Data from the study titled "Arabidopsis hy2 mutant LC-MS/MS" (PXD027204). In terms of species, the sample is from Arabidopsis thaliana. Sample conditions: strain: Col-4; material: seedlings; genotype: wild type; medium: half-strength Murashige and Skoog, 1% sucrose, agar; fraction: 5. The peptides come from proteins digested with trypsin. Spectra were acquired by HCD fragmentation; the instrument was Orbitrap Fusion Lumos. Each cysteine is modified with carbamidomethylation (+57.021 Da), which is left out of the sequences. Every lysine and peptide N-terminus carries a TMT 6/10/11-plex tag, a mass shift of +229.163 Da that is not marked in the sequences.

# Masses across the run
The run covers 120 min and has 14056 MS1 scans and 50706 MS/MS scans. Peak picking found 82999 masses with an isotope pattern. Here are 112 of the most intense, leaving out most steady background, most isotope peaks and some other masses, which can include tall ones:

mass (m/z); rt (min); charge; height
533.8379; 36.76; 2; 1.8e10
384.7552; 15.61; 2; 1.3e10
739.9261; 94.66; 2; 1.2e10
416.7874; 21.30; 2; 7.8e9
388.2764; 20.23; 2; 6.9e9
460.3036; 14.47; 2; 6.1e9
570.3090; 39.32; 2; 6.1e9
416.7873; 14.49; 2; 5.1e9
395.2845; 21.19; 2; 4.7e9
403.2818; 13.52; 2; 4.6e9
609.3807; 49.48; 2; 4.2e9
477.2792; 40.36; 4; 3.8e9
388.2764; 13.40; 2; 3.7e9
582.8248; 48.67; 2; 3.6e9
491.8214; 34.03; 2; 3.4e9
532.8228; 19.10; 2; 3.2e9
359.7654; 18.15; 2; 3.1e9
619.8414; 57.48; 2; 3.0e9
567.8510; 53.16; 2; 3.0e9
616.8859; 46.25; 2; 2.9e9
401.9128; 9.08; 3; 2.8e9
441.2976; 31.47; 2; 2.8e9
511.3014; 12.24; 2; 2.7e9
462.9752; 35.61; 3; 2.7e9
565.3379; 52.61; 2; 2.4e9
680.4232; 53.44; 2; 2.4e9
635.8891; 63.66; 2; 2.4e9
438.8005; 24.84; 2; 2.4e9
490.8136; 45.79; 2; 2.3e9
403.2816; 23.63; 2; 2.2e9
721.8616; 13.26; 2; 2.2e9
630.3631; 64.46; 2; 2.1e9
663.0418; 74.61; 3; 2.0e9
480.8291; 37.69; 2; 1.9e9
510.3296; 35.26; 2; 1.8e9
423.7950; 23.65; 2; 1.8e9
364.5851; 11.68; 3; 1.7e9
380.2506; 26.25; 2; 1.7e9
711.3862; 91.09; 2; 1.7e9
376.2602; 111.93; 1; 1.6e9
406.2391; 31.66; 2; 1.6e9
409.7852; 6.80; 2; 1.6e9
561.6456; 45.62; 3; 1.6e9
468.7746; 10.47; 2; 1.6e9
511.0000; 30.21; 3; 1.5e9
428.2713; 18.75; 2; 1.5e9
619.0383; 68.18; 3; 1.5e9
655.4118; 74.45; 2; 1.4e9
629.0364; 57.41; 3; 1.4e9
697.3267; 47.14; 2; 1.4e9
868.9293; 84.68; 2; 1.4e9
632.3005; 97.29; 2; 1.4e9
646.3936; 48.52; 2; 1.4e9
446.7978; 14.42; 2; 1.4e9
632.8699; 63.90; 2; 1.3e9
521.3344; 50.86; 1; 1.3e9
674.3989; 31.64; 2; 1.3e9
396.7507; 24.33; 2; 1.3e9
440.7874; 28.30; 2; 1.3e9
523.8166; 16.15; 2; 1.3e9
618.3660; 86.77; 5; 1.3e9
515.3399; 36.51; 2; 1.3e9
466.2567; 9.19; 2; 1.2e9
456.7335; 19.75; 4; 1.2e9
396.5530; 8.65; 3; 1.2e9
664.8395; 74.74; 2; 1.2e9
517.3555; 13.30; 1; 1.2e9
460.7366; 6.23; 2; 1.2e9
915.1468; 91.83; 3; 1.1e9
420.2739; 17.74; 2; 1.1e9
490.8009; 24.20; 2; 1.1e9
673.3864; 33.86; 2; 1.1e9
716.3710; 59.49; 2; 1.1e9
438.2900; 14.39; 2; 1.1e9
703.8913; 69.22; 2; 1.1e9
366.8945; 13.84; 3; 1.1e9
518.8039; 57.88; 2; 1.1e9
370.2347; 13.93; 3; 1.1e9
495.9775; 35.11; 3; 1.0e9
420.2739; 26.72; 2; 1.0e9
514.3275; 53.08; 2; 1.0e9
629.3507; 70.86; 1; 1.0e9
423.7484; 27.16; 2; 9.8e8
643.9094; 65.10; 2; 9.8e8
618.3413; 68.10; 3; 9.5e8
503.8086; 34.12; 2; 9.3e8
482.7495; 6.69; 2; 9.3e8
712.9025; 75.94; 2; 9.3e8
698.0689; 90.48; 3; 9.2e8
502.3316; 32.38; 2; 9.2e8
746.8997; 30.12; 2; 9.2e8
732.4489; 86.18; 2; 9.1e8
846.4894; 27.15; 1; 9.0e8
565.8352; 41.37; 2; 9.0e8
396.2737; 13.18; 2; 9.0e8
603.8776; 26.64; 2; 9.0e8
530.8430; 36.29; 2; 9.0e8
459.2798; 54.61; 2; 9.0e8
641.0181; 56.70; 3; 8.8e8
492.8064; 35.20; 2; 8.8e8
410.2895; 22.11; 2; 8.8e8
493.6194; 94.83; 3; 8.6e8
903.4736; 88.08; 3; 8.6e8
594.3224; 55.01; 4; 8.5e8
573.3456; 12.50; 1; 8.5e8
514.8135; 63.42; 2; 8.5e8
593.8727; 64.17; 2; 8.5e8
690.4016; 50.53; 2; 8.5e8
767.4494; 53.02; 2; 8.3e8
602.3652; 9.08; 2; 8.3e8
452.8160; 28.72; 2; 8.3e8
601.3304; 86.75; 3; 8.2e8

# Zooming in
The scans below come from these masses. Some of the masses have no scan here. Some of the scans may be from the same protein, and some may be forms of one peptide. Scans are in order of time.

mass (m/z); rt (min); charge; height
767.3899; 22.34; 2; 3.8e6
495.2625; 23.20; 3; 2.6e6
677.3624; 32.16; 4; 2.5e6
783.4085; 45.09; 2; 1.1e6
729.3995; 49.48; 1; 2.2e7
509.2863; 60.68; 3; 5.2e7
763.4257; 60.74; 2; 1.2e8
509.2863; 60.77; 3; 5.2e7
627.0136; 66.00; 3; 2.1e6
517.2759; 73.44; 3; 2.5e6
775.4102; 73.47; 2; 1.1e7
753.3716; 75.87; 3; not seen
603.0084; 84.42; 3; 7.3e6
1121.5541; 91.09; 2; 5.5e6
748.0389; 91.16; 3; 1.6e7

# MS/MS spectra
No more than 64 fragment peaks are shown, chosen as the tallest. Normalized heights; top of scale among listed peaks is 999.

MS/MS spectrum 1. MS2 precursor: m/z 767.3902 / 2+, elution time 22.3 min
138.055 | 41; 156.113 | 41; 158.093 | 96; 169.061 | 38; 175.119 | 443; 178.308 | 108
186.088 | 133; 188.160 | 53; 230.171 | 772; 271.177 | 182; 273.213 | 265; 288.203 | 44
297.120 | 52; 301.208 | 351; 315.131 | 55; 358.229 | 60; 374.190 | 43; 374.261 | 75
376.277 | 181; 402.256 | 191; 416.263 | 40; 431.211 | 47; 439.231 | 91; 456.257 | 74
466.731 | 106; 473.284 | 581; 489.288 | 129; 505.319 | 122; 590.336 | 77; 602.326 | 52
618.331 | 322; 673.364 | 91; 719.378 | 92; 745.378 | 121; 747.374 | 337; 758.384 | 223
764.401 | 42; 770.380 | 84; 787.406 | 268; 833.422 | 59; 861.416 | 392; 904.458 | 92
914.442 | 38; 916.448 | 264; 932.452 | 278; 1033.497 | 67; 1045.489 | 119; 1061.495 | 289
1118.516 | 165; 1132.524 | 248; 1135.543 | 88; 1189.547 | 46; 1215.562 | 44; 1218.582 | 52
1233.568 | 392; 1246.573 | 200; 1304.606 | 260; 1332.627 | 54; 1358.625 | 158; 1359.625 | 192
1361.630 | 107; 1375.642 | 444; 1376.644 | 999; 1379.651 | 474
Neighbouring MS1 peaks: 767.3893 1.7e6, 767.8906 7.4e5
Top hit: ATSEENAEGQIR (confidence 99%)
Source protein: Uncharacterized protein At3g49140 (At3g49140, Q0WMN5)
Peak identities: [(158.093, "y(1)-NH3"), (175.119, "y(1)"), (186.088, "internal NA"), (230.171, "intact tag"), (271.177, "y(2)-NH3"), (273.213, "a(1)"), (288.203, "y(2)"), (297.120, "internal ENA-H2O"), (301.208, "b(1)"), (315.131, "internal ENA"), (374.261, "a(2)"), (402.256, "b(2)"), (416.263, "y(3)"), (456.257, "y(4)-NH3"), (473.284, "y(4)"), (489.288, "b(3)"), (590.336, "a(4)"), (602.326, "y(5)"), (618.331, "b(4)"), (673.364, "y(6)"), (719.378, "a(5)"), (747.374, "b(5)"), (758.384, "p-H2O^2"), (770.380, "y(7)-NH3"), (787.406, "y(7)"), (833.422, "a(6)"), (861.416, "b(6)"), (904.458, "a(7)"), (914.442, "b(7)-H2O"), (916.448, "y(8)"), (932.452, "b(7)"), (1033.497, "a(8)"), (1045.489, "y(9)"), (1061.495, "b(8)"), (1118.516, "b(9)"), (1132.524, "y(10)"), (1215.562, "y(11)-H2O"), (1218.582, "a(10)"), (1233.568, "y(11)"), (1246.573, "b(10)")]

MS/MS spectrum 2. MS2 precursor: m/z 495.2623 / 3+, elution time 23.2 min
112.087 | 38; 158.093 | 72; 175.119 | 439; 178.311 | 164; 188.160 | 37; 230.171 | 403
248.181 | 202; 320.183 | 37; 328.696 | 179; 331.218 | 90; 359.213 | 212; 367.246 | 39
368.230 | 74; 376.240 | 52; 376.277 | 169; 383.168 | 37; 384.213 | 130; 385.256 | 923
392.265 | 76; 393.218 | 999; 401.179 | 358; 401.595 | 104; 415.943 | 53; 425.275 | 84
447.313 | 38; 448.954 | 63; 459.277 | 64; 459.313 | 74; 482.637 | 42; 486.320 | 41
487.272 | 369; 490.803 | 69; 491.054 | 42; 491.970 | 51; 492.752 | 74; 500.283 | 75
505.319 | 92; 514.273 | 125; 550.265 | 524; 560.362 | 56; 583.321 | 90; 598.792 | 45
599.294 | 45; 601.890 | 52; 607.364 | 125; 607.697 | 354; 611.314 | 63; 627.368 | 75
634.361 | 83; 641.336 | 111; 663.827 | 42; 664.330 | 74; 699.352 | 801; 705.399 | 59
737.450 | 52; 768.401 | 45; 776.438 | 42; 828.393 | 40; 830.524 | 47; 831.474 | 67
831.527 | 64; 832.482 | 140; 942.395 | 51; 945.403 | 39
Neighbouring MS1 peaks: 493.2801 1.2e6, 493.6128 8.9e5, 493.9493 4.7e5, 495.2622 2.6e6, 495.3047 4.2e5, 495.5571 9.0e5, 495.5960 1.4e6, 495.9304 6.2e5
Top hit: EQPDERDPLR (confidence 99%)
Source protein: T20H2.23 protein (T20H2.23, Q9LNS7)
Peak identities: [(112.087, "immonium R-NH3"), (158.093, "y(1)-NH3"), (175.119, "y(1)"), (230.171, "intact tag"), (320.183, "y(5)-NH3^2"), (328.696, "y(5)^2"), (331.218, "a(1)"), (359.213, "b(1)"), (367.246, "y(3)-H2O"), (368.230, "y(3)-NH3"), (383.168, "internal DER-H2O"), (384.213, "y(6)-H2O^2"), (385.256, "y(3)"), (393.218, "y(6)^2"), (401.179, "internal DER"), (459.277, "a(2)"), (487.272, "b(2)"), (492.752, "b(6)^2"), (500.283, "y(4)"), (550.265, "b(7)^2"), (598.792, "b(8)^2"), (599.294, "b(8)^2 isotope"), (699.352, "b(4)"), (768.401, "y(6)-NH3"), (828.393, "b(5)")]

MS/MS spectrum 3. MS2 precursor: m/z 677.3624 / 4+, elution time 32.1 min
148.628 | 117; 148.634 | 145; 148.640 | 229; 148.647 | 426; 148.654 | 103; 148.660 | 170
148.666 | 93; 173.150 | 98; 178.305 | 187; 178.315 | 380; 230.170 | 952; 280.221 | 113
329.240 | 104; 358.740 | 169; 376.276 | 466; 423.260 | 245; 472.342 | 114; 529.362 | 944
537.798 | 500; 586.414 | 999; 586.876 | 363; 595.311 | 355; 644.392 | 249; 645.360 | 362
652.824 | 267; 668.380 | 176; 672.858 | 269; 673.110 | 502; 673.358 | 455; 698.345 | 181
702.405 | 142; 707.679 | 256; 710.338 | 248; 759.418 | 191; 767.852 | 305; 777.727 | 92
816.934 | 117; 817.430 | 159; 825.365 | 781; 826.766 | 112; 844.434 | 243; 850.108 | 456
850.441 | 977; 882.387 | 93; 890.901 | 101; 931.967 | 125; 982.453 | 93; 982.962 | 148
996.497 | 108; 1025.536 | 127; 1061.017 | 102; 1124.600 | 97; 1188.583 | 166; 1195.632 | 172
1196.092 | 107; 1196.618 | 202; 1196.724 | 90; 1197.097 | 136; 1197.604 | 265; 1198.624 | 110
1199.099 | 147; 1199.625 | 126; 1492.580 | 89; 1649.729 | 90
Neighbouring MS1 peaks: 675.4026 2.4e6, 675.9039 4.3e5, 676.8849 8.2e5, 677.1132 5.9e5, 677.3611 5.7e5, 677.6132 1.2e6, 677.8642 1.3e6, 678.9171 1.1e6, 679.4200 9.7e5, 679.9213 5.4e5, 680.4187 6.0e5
Top hit: KEENDDDDDDNKPIK (confidence 99%)
Source protein: T20H2.23 protein (T20H2.23, Q9LNS7)
Peak identities: [(230.170, "intact tag"), (358.740, "b(2)^2"), (376.276, "y(1)"), (423.260, "b(3)^2"), (472.342, "y(4)^2"), (529.362, "y(5)^2"), (537.798, "b(5)^2"), (586.414, "y(3)"), (586.876, "y(6)^2"), (595.311, "b(6)^2"), (644.392, "y(7)^2"), (652.824, "b(7)^2"), (672.858, "p-H2O^4"), (673.110, "p-NH3^4"), (673.358, "p-NH3^4 isotope"), (707.679, "b(12)^3"), (710.338, "b(8)^2"), (759.418, "y(9)^2"), (767.852, "b(9)^2"), (777.727, "b(14)^3"), (816.934, "y(10)^2"), (817.430, "y(10)^2 isotope"), (825.365, "b(10)^2"), (882.387, "b(11)^2"), (1061.017, "b(12)^2"), (1649.729, "b(10)")]

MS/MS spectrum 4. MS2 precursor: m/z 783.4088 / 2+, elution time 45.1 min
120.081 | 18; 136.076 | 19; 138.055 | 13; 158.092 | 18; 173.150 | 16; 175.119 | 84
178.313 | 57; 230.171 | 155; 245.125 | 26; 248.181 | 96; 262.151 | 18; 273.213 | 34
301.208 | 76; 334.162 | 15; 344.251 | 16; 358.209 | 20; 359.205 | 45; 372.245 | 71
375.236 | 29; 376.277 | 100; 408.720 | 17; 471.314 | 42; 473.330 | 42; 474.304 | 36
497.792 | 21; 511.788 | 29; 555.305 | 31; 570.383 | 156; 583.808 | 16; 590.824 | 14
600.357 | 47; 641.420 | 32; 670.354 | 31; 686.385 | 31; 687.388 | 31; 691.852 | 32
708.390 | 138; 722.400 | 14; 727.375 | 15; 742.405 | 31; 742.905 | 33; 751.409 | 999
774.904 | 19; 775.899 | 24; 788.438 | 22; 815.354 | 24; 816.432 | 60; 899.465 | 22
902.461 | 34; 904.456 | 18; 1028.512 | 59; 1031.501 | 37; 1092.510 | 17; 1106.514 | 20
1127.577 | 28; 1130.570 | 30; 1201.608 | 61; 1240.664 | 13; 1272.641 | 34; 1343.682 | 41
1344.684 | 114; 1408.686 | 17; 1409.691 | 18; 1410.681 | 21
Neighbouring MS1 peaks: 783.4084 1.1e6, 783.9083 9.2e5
Top hit: AAVESEM(+15.99)EVLSR (confidence 99%)
Source protein: SLH domain-containing protein (AN1_LOCUS23128, A0A654G3J9)
Peak identities: [(158.092, "y(1)-NH3"), (175.119, "y(1)"), (230.171, "intact tag"), (245.125, "y(2)-NH3"), (262.151, "y(2)"), (273.213, "a(1)"), (301.208, "b(1)"), (344.251, "a(2)"), (358.209, "y(3)-NH3"), (372.245, "b(2)"), (375.236, "y(3)"), (471.314, "b(3)"), (474.304, "y(4)"), (600.357, "b(4)"), (686.385, "y(6)-CH4SO"), (687.388, "b(5)"), (751.409, "p-CH4SO^2"), (788.438, "a(6)"), (816.432, "b(6)"), (899.465, "b(7)-CH4SO"), (902.461, "y(8)-CH4SO"), (1028.512, "b(8)-CH4SO"), (1031.501, "y(9)-CH4SO"), (1092.510, "b(8)"), (1127.577, "b(9)-CH4SO"), (1130.570, "y(10)-CH4SO"), (1201.608, "y(11)-CH4SO"), (1240.664, "b(10)-CH4SO")]

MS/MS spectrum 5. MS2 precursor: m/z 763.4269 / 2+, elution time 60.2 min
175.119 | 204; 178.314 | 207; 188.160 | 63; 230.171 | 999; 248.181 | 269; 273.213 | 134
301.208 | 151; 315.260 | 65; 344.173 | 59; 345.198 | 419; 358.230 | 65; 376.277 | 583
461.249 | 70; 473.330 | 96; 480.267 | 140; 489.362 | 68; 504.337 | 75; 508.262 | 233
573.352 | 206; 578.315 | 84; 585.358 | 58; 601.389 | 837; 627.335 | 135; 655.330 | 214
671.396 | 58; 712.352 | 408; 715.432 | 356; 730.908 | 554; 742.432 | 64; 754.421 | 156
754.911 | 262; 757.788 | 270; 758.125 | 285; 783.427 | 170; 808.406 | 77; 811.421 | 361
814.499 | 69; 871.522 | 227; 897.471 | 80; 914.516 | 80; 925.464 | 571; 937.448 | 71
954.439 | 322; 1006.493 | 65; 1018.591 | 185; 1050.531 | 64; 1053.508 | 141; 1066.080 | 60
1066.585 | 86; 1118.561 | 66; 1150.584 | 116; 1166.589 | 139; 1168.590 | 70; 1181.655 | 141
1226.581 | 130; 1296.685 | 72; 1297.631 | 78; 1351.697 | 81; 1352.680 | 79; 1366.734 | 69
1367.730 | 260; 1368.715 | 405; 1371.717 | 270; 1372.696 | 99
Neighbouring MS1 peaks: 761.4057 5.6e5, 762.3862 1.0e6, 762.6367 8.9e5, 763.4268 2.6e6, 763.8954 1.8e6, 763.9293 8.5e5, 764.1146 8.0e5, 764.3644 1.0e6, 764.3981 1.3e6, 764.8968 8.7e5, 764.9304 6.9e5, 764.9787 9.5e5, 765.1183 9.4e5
Top hit: DYFGVNPQK (confidence 99%)
Source protein: Ferredoxin--nitrite reductase, chloroplastic (NIR1, Q39161)
Peak identities: [(230.171, "intact tag"), (345.198, "b(1)"), (376.277, "y(1)"), (480.267, "a(2)"), (504.337, "y(2)"), (508.262, "b(2)"), (601.389, "y(3)"), (627.335, "a(3)"), (655.330, "b(3)"), (712.352, "b(4)"), (715.432, "y(4)"), (754.421, "p-H2O^2"), (754.911, "p-NH3^2"), (783.427, "a(5)"), (811.421, "b(5)"), (814.499, "y(5)"), (871.522, "y(6)"), (897.471, "a(6)"), (925.464, "b(6)"), (1018.591, "y(7)"), (1150.584, "b(8)"), (1181.655, "y(8)")]

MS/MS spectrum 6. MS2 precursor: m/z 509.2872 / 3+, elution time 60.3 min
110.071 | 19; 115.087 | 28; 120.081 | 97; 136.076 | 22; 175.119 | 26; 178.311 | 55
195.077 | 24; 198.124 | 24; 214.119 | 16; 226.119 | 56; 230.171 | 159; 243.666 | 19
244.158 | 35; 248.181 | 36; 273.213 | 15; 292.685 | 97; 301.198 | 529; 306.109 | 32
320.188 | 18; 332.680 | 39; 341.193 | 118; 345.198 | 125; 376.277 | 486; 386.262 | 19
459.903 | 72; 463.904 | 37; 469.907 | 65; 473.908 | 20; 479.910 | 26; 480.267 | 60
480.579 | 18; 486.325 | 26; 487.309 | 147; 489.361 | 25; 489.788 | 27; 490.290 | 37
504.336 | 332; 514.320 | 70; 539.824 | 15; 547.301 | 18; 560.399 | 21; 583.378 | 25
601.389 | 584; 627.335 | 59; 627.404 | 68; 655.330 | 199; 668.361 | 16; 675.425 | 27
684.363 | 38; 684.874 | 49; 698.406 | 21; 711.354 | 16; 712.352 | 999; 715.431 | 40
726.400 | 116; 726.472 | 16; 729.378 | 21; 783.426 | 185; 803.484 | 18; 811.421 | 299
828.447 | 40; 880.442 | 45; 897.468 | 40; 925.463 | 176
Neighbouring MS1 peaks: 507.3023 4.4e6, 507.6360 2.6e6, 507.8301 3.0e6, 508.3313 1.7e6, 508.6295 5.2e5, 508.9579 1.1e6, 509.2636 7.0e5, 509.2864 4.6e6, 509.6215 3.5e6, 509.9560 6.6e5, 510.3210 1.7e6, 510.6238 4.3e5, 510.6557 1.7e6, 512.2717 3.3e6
The same neutral mass as scan 5, in a different charge state and at about the same time. Recurring here: scan 5's b(3), b(4), b(5), b(6), y(1), y(2), y(3) and y(4).
Top hit: DYFGVNPQK (confidence 99%)
Source protein: Ferredoxin--nitrite reductase, chloroplastic (NIR1, Q39161)
Peak identities: [(120.081, "immonium F"), (136.076, "immonium Y"), (198.124, "internal PQ-CO"), (214.119, "internal VN"), (226.119, "internal PQ"), (230.171, "intact tag"), (244.158, "y(2)-NH3^2"), (292.685, "y(3)-NH3^2"), (301.198, "y(3)^2"), (345.198, "b(1)"), (376.277, "y(1)"), (480.267, "a(2)"), (486.325, "y(2)-H2O"), (487.309, "y(2)-NH3"), (504.336, "y(2)"), (583.378, "y(3)-H2O"), (601.389, "y(3)"), (627.335, "a(3)"), (655.330, "b(3)"), (698.406, "y(4)-NH3"), (712.352, "b(4)"), (715.431, "y(4)"), (783.426, "a(5)"), (811.421, "b(5)"), (897.468, "a(6)"), (925.463, "b(6)")]

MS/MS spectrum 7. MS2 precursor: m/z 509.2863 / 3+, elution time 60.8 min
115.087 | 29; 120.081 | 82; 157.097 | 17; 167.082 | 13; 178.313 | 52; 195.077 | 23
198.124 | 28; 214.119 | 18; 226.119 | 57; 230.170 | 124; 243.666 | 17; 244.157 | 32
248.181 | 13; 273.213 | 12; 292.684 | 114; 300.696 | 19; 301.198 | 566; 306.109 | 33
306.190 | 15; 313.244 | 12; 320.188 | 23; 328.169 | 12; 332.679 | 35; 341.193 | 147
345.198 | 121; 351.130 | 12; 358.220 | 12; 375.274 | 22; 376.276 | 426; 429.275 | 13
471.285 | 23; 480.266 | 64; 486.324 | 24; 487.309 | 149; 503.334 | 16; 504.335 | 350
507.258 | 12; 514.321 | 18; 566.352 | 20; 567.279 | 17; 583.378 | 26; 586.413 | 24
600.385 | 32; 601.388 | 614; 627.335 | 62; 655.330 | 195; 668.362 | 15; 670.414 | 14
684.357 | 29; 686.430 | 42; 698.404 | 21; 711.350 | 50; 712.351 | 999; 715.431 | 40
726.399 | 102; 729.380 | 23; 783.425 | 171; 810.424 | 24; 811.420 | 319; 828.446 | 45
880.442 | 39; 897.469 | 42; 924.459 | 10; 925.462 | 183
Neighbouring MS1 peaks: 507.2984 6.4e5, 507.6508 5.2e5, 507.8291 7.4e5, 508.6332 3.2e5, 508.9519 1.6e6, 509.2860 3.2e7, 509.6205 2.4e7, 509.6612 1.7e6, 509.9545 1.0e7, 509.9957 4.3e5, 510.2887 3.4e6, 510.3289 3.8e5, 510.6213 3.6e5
The same neutral mass as scan 5, at another charge. Shared peaks include scan 5's b(3), b(4), b(5), b(6), y(1), y(2), y(3) and y(4).
Top hit: DYFGVNPQK (confidence 99%)
Source protein: Ferredoxin--nitrite reductase, chloroplastic (NIR1, Q39161)
Peak identities: [(120.081, "immonium F"), (157.097, "internal GV"), (198.124, "internal PQ-CO"), (214.119, "internal VN"), (226.119, "internal PQ"), (230.170, "intact tag"), (244.157, "y(2)-NH3^2"), (292.684, "y(3)-NH3^2"), (301.198, "y(3)^2"), (345.198, "b(1)"), (358.220, "y(4)^2"), (376.276, "y(1)"), (480.266, "a(2)"), (486.324, "y(2)-H2O"), (487.309, "y(2)-NH3"), (504.335, "y(2)"), (583.378, "y(3)-H2O"), (601.388, "y(3)"), (627.335, "a(3)"), (655.330, "b(3)"), (684.357, "a(4)"), (698.404, "y(4)-NH3"), (712.351, "b(4)"), (715.431, "y(4)"), (783.425, "a(5)"), (811.420, "b(5)"), (897.469, "a(6)"), (925.462, "b(6)")]

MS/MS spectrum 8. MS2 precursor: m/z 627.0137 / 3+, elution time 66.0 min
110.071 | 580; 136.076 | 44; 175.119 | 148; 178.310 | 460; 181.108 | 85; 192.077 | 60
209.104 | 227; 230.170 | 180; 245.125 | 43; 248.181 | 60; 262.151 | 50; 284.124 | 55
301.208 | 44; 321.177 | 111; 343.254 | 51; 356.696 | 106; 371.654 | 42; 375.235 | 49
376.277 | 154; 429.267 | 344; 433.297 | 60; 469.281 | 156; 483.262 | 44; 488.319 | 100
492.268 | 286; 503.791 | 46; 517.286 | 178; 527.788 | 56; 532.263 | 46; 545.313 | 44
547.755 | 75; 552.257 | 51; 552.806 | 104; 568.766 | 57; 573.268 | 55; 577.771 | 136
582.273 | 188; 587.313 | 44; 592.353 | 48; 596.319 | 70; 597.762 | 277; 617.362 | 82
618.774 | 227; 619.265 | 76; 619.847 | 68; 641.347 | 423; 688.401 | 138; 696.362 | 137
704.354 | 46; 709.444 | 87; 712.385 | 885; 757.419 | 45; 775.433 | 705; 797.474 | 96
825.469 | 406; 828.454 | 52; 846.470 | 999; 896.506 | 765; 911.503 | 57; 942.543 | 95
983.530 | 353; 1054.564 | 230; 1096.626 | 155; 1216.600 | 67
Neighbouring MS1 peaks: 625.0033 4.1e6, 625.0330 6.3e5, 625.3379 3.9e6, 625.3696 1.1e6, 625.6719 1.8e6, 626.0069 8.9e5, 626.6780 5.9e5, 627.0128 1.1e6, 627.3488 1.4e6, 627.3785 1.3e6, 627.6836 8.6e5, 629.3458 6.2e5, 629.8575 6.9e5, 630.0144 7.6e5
Top hit: AQPDAIAHASAEIISR (confidence 99%)
Source protein: Uncharacterized protein At3g49140 (At3g49140, Q0WMN5)
Peak identities: [(110.071, "immonium H"), (175.119, "y(1)"), (181.108, "internal AH-CO"), (209.104, "internal AH"), (230.170, "intact tag"), (245.125, "y(2)-NH3"), (262.151, "y(2)"), (284.124, "internal PDA"), (301.208, "b(1)"), (375.235, "y(3)"), (429.267, "b(2)"), (483.262, "y(9)-H2O^2"), (488.319, "y(4)"), (492.268, "y(9)^2"), (517.286, "b(8)^2"), (527.788, "y(10)^2"), (552.806, "b(9)^2"), (587.313, "b(10)-H2O^2"), (596.319, "b(10)^2"), (617.362, "y(5)"), (619.847, "y(12)^2"), (641.347, "b(4)"), (688.401, "y(6)"), (696.362, "b(12)^2"), (712.385, "b(5)"), (757.419, "y(7)-H2O"), (775.433, "y(7)"), (797.474, "a(6)"), (825.469, "b(6)"), (828.454, "y(8)-H2O"), (846.470, "y(8)"), (896.506, "b(7)"), (983.530, "y(9)"), (1054.564, "y(10)")]

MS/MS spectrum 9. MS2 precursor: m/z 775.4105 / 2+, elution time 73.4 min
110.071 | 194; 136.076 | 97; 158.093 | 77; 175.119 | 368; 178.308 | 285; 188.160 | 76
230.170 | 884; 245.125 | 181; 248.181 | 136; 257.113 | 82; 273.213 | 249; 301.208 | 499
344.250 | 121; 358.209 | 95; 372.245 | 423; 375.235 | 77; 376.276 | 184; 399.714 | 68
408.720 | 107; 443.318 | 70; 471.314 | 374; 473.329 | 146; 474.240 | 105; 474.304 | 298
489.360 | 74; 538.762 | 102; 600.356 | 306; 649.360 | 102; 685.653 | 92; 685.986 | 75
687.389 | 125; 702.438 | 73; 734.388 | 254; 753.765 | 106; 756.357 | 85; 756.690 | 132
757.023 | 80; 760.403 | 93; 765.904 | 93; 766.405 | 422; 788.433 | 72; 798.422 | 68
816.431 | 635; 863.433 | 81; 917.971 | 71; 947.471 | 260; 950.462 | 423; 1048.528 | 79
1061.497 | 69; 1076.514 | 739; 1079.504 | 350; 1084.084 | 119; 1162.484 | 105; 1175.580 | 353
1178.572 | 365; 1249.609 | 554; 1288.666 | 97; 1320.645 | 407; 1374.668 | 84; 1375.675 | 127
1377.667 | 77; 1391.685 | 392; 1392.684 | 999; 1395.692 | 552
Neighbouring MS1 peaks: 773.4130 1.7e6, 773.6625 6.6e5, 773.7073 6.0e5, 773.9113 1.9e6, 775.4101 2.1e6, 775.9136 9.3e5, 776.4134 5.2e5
Compared with scan 4, this peptide measures about 16.00 Da lighter. Shared peaks include that scan's b(2), b(3), b(4), b(5), b(6), y(1), y(3) and y(4). Moved by the same mass: that scan's b(8) to 1076.514.
Top hit: AAVESEMEVLSR (confidence 99%)
Source protein: SLH domain-containing protein (AN1_LOCUS23128, A0A654G3J9)
Peak identities: [(158.093, "y(1)-NH3"), (175.119, "y(1)"), (230.170, "intact tag"), (245.125, "y(2)-NH3"), (273.213, "a(1)"), (301.208, "b(1)"), (344.250, "a(2)"), (358.209, "y(3)-NH3"), (372.245, "b(2)"), (375.235, "y(3)"), (443.318, "a(3)"), (471.314, "b(3)"), (474.304, "y(4)"), (600.356, "b(4)"), (687.389, "b(5)"), (734.388, "y(6)"), (766.405, "p-H2O^2"), (788.433, "a(6)"), (798.422, "b(6)-H2O"), (816.431, "b(6)"), (863.433, "y(7)"), (947.471, "b(7)"), (950.462, "y(8)"), (1061.497, "y(9)-H2O"), (1076.514, "b(8)"), (1079.504, "y(9)"), (1175.580, "b(9)"), (1178.572, "y(10)"), (1249.609, "y(11)"), (1288.666, "b(10)")]

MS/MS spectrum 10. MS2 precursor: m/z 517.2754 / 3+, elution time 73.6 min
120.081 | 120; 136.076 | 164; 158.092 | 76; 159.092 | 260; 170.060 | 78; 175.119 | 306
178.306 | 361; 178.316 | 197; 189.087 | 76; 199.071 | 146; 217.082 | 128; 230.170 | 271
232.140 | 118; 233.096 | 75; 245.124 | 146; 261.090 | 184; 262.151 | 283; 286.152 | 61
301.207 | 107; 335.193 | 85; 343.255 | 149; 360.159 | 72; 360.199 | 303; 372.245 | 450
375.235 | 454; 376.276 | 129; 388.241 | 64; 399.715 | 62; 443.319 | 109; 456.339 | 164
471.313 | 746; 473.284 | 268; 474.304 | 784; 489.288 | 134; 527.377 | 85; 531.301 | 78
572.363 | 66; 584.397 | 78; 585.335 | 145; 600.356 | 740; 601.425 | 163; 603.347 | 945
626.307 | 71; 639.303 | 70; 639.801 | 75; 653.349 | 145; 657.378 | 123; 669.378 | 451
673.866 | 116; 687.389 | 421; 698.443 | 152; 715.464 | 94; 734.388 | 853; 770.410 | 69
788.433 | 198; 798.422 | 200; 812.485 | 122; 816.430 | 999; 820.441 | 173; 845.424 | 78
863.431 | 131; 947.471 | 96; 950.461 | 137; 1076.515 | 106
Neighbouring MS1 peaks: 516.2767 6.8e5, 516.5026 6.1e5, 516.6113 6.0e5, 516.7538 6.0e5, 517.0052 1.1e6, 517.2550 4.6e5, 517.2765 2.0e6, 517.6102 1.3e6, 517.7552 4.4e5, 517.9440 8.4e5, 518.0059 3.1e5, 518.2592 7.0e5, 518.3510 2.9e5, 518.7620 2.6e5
The same neutral mass as scan 9, in a different charge state and at about the same time. Shared peaks include that scan's b(7), b(8), y(1), y(3), y(4), y(6), y(7) and y(8).
Top hit: AAVESEMEVLSR (confidence 99%)
Source protein: SLH domain-containing protein (AN1_LOCUS23128, A0A654G3J9)
Peak identities: [(158.092, "y(1)-NH3"), (175.119, "y(1)"), (189.087, "internal ES-CO"), (199.071, "internal ES-H2O"), (217.082, "internal ES"), (230.170, "intact tag"), (233.096, "internal EM-CO"), (245.124, "y(2)-NH3"), (261.090, "internal EM"), (262.151, "y(2)"), (301.207, "b(1)"), (360.159, "internal MEV"), (372.245, "b(2)"), (375.235, "y(3)"), (443.319, "a(3)"), (471.313, "b(3)"), (474.304, "y(4)"), (572.363, "a(4)"), (585.335, "y(5)-H2O"), (600.356, "b(4)"), (603.347, "y(5)"), (669.378, "b(5)-H2O"), (687.389, "b(5)"), (734.388, "y(6)"), (788.433, "a(6)"), (798.422, "b(6)-H2O"), (816.430, "b(6)"), (845.424, "y(7)-H2O"), (863.431, "y(7)"), (947.471, "b(7)"), (950.461, "y(8)"), (1076.515, "b(8)")]

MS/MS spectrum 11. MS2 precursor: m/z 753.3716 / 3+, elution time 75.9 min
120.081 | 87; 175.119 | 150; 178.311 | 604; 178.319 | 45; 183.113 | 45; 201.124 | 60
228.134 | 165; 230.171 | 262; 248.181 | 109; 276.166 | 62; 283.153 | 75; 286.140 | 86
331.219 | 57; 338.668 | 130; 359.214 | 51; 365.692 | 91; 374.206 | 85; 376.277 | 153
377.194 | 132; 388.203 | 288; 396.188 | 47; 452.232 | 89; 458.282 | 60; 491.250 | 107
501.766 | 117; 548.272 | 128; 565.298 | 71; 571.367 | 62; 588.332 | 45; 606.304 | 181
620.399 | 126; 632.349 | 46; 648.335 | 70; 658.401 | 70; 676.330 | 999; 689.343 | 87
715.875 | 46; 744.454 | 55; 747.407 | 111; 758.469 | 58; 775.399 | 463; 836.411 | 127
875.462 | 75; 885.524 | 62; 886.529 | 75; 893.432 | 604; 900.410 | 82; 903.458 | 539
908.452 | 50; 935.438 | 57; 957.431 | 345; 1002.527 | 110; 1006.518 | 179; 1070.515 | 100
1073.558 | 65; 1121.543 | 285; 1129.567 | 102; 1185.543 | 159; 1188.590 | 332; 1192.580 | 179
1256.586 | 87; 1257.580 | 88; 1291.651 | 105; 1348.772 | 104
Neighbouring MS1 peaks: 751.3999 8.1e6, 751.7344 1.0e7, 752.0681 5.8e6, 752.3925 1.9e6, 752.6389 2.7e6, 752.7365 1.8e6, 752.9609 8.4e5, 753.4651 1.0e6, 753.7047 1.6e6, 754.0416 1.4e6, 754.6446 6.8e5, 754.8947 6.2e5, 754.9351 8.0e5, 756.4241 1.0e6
Top hit: TCGQVQVADIGFM(+15.99)GCLTR (confidence 99%)
Source protein: Ferredoxin--nitrite reductase, chloroplastic (NIR1, Q39161)
Peak identities: [(120.081, "immonium F"), (175.119, "y(1)"), (228.134, "internal QV"), (230.171, "intact tag"), (276.166, "y(2)"), (286.140, "internal VAD"), (331.219, "b(1)"), (491.250, "b(2)"), (548.272, "b(3)"), (606.304, "y(5)"), (648.335, "a(4)"), (676.330, "b(4)"), (689.343, "y(6)-CH4SO"), (747.407, "a(5)"), (775.399, "b(5)"), (836.411, "y(7)-CH4SO"), (875.462, "a(6)"), (893.432, "y(8)-CH4SO"), (900.410, "y(7)"), (903.458, "b(6)"), (957.431, "y(8)"), (1002.527, "b(7)"), (1006.518, "y(9)-CH4SO"), (1070.515, "y(9)"), (1073.558, "b(8)"), (1121.543, "y(10)-CH4SO"), (1185.543, "y(10)"), (1188.590, "b(9)"), (1192.580, "y(11)-CH4SO"), (1256.586, "y(11)"), (1257.580, "y(11) isotope"), (1291.651, "y(12)-CH4SO")]

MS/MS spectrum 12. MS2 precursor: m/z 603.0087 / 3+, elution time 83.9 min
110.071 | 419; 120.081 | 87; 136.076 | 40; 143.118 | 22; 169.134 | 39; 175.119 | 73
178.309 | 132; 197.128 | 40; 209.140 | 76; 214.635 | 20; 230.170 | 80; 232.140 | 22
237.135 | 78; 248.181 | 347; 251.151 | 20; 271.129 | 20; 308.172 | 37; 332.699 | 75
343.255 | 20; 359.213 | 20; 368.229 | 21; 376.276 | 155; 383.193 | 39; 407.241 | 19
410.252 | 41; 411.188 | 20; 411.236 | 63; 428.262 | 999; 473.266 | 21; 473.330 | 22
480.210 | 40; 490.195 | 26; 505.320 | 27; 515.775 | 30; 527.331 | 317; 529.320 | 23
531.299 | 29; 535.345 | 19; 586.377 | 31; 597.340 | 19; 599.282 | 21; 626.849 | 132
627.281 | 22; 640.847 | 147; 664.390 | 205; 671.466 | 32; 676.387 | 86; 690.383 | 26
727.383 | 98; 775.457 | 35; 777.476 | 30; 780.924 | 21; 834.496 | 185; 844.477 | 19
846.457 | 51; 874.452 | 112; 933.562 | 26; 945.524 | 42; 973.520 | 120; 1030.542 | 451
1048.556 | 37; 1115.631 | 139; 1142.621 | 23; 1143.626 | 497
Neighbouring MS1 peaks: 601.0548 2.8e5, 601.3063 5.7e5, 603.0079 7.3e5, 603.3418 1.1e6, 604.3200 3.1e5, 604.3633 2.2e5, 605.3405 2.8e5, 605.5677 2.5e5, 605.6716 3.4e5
Top hit: Q(-17.03)EGLSFVGLHVPVGR (confidence 70%)
Source protein: Ferredoxin--nitrite reductase, chloroplastic (NIR1, Q39161), if the peptide is right
Peak identities: [(110.071, "immonium H"), (120.081, "immonium F"), (169.134, "internal VP-CO"), (175.119, "y(1)"), (197.128, "internal VP"), (209.140, "internal HV-CO"), (214.635, "y(4)^2"), (230.170, "intact tag"), (232.140, "y(2)"), (237.135, "internal HV"), (251.151, "internal LH"), (308.172, "internal GLH"), (332.699, "y(6)^2"), (407.241, "internal VGLH"), (410.252, "y(4)-H2O"), (411.236, "y(4)-NH3"), (428.262, "y(4)"), (527.331, "y(5)"), (640.847, "b(10)^2"), (664.390, "y(6)"), (690.383, "b(11)^2"), (727.383, "b(5)"), (777.476, "y(7)"), (834.496, "y(8)"), (846.457, "a(6)"), (874.452, "b(6)"), (933.562, "y(9)"), (945.524, "a(7)"), (973.520, "b(7)"), (1030.542, "b(8)"), (1115.631, "a(9)"), (1143.626, "b(9)")]

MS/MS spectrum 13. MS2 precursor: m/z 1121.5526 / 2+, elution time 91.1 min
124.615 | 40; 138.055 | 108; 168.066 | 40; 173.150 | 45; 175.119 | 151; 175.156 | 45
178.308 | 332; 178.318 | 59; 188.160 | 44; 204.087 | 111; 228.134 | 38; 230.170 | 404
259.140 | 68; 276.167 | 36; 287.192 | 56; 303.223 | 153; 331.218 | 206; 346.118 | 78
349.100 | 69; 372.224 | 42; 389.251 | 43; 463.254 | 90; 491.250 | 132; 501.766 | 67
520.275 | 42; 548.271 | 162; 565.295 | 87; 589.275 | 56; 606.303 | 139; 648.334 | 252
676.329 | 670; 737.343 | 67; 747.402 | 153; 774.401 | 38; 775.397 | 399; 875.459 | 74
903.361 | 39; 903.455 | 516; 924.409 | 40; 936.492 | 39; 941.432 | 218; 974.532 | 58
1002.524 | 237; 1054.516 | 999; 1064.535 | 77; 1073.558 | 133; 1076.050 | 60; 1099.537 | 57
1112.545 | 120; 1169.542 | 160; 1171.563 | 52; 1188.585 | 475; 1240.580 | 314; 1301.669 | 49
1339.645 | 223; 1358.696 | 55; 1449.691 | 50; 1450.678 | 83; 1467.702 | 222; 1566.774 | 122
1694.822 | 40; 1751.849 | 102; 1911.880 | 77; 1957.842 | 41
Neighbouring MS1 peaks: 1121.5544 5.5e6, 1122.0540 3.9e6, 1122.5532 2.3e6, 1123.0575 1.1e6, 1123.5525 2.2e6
Compared with scan 11, this peptide measures about 16.00 Da lighter. Shared peaks include scan 11's b(5), b(6), b(7), b(8), b(9), y(1), y(2) and y(5). Shifted by that mass: that scan's y(8) to 941.432, y(9) to 1054.516, y(10) to 1169.542, y(11) to 1240.580.
Top hit: TCGQVQVADIGFMGCLTR (confidence 99%)
Source protein: Ferredoxin--nitrite reductase, chloroplastic (NIR1, Q39161)
Peak identities: [(175.119, "y(1)"), (228.134, "internal QV"), (230.170, "intact tag"), (259.140, "y(2)-NH3"), (276.167, "y(2)"), (303.223, "a(1)"), (331.218, "b(1)"), (346.118, "internal CGQ"), (349.100, "internal MGC"), (372.224, "y(3)-NH3"), (389.251, "y(3)"), (463.254, "a(2)"), (491.250, "b(2)"), (520.275, "a(3)"), (548.271, "b(3)"), (589.275, "y(5)-NH3"), (606.303, "y(5)"), (648.334, "a(4)"), (676.329, "b(4)"), (737.343, "y(6)"), (747.402, "a(5)"), (775.397, "b(5)"), (875.459, "a(6)"), (903.455, "b(6)"), (924.409, "y(8)-NH3"), (941.432, "y(8)"), (974.532, "a(7)"), (1002.524, "b(7)"), (1054.516, "y(9)"), (1073.558, "b(8)"), (1112.545, "p-H2O^2"), (1169.542, "y(10)"), (1171.563, "b(9)-NH3"), (1188.585, "b(9)"), (1240.580, "y(11)"), (1301.669, "b(10)"), (1339.645, "y(12)"), (1358.696, "b(11)"), (1449.691, "y(13)-H2O"), (1450.678, "y(13)-NH3"), (1467.702, "y(13)"), (1566.774, "y(14)"), (1694.822, "y(15)"), (1751.849, "y(16)"), (1911.880, "y(17)")]

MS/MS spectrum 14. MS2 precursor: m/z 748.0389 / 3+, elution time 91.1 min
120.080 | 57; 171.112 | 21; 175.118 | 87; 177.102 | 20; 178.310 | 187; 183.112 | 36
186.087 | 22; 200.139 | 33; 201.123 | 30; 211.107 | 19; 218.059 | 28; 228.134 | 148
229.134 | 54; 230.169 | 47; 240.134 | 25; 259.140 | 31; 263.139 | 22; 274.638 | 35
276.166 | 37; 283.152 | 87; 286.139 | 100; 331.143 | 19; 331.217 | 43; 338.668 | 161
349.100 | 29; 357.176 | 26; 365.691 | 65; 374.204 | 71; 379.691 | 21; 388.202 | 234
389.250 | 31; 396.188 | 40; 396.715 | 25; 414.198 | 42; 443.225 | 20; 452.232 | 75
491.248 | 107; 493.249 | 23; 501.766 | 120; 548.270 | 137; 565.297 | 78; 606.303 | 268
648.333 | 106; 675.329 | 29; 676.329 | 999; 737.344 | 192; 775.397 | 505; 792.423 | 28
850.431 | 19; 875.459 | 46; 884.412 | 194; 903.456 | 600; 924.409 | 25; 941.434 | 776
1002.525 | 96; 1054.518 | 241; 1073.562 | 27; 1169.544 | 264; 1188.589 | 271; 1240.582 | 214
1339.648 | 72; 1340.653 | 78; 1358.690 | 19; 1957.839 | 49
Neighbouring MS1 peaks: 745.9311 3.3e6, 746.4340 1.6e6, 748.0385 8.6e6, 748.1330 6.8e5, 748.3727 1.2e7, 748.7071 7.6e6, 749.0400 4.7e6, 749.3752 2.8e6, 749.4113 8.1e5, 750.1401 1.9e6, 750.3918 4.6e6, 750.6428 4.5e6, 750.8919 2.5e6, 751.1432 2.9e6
The same neutral mass as scan 13, at another charge and at about the same time. Recurring here: that scan's y(3), y(5), y(6), y(8), y(9), y(10), y(11) and y(12).
Top hit: TCGQVQVADIGFMGCLTR (confidence 99%)
Source protein: Ferredoxin--nitrite reductase, chloroplastic (NIR1, Q39161)
Peak identities: [(120.080, "immonium F"), (171.112, "internal VA"), (175.118, "y(1)"), (186.087, "internal GQ"), (200.139, "internal QV-CO"), (218.059, "internal CG"), (228.134, "internal QV"), (230.169, "intact tag"), (259.140, "y(2)-NH3"), (276.166, "y(2)"), (286.139, "internal VAD"), (331.143, "internal GCL"), (331.217, "b(1)"), (349.100, "internal MGC"), (357.176, "internal ADIG"), (389.250, "y(3)"), (414.198, "internal QVAD"), (491.248, "b(2)"), (548.270, "b(3)"), (606.303, "y(5)"), (648.333, "a(4)"), (676.329, "b(4)"), (737.344, "y(6)"), (775.397, "b(5)"), (875.459, "a(6)"), (884.412, "y(7)"), (903.456, "b(6)"), (924.409, "y(8)-NH3"), (941.434, "y(8)"), (1002.525, "b(7)"), (1054.518, "y(9)"), (1073.562, "b(8)"), (1169.544, "y(10)"), (1188.589, "b(9)"), (1240.582, "y(11)"), (1339.648, "y(12)"), (1340.653, "y(12) isotope"), (1358.690, "b(11)")]

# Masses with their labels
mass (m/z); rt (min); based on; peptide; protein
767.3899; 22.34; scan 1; ATSEENAEGQIR; At3g49140
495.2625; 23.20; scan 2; EQPDERDPLR; T20H2.23
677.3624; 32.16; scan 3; KEENDDDDDDNKPIK; T20H2.23
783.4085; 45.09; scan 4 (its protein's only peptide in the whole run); AAVESEM(+15.99)EVLSR; SLH domain-containing protein (A0A654G3J9) (rests on one peptide)
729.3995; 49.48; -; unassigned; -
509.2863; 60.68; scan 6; DYFGVNPQK; NIR1
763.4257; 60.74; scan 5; DYFGVNPQK; NIR1
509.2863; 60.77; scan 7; DYFGVNPQK; NIR1
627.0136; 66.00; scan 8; AQPDAIAHASAEIISR; At3g49140
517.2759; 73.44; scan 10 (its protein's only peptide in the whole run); AAVESEMEVLSR; SLH domain-containing protein (A0A654G3J9) (rests on one peptide)
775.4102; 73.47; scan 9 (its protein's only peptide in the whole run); AAVESEMEVLSR; SLH domain-containing protein (A0A654G3J9) (rests on one peptide)
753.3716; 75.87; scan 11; TCGQVQVADIGFM(+15.99)GCLTR; NIR1
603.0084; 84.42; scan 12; Q(-17.03)EGLSFVGLHVPVGR (uncertain); NIR1, if the peptide is right
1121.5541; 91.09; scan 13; TCGQVQVADIGFMGCLTR; NIR1
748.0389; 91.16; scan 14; TCGQVQVADIGFMGCLTR; NIR1

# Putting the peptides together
- Scans 1 and 8: 2 peptides of Uncharacterized protein At3g49140 (At3g49140, Q0WMN5). These scans cover residues 399-414 and 472-483 of its 499 residues.
- Scans 2 and 3: 2 peptides of T20H2.23 protein (T20H2.23, Q9LNS7). These scans cover residues 444-458 and 523-532 of its 651 residues.
- Scans 5, 6, 7, 11, 13 and 14: 2 peptides of Ferredoxin--nitrite reductase, chloroplastic (NIR1, Q39161). These scans cover residues 375-383 and 508-525 of its 586 residues. Scan 12 may belong here too.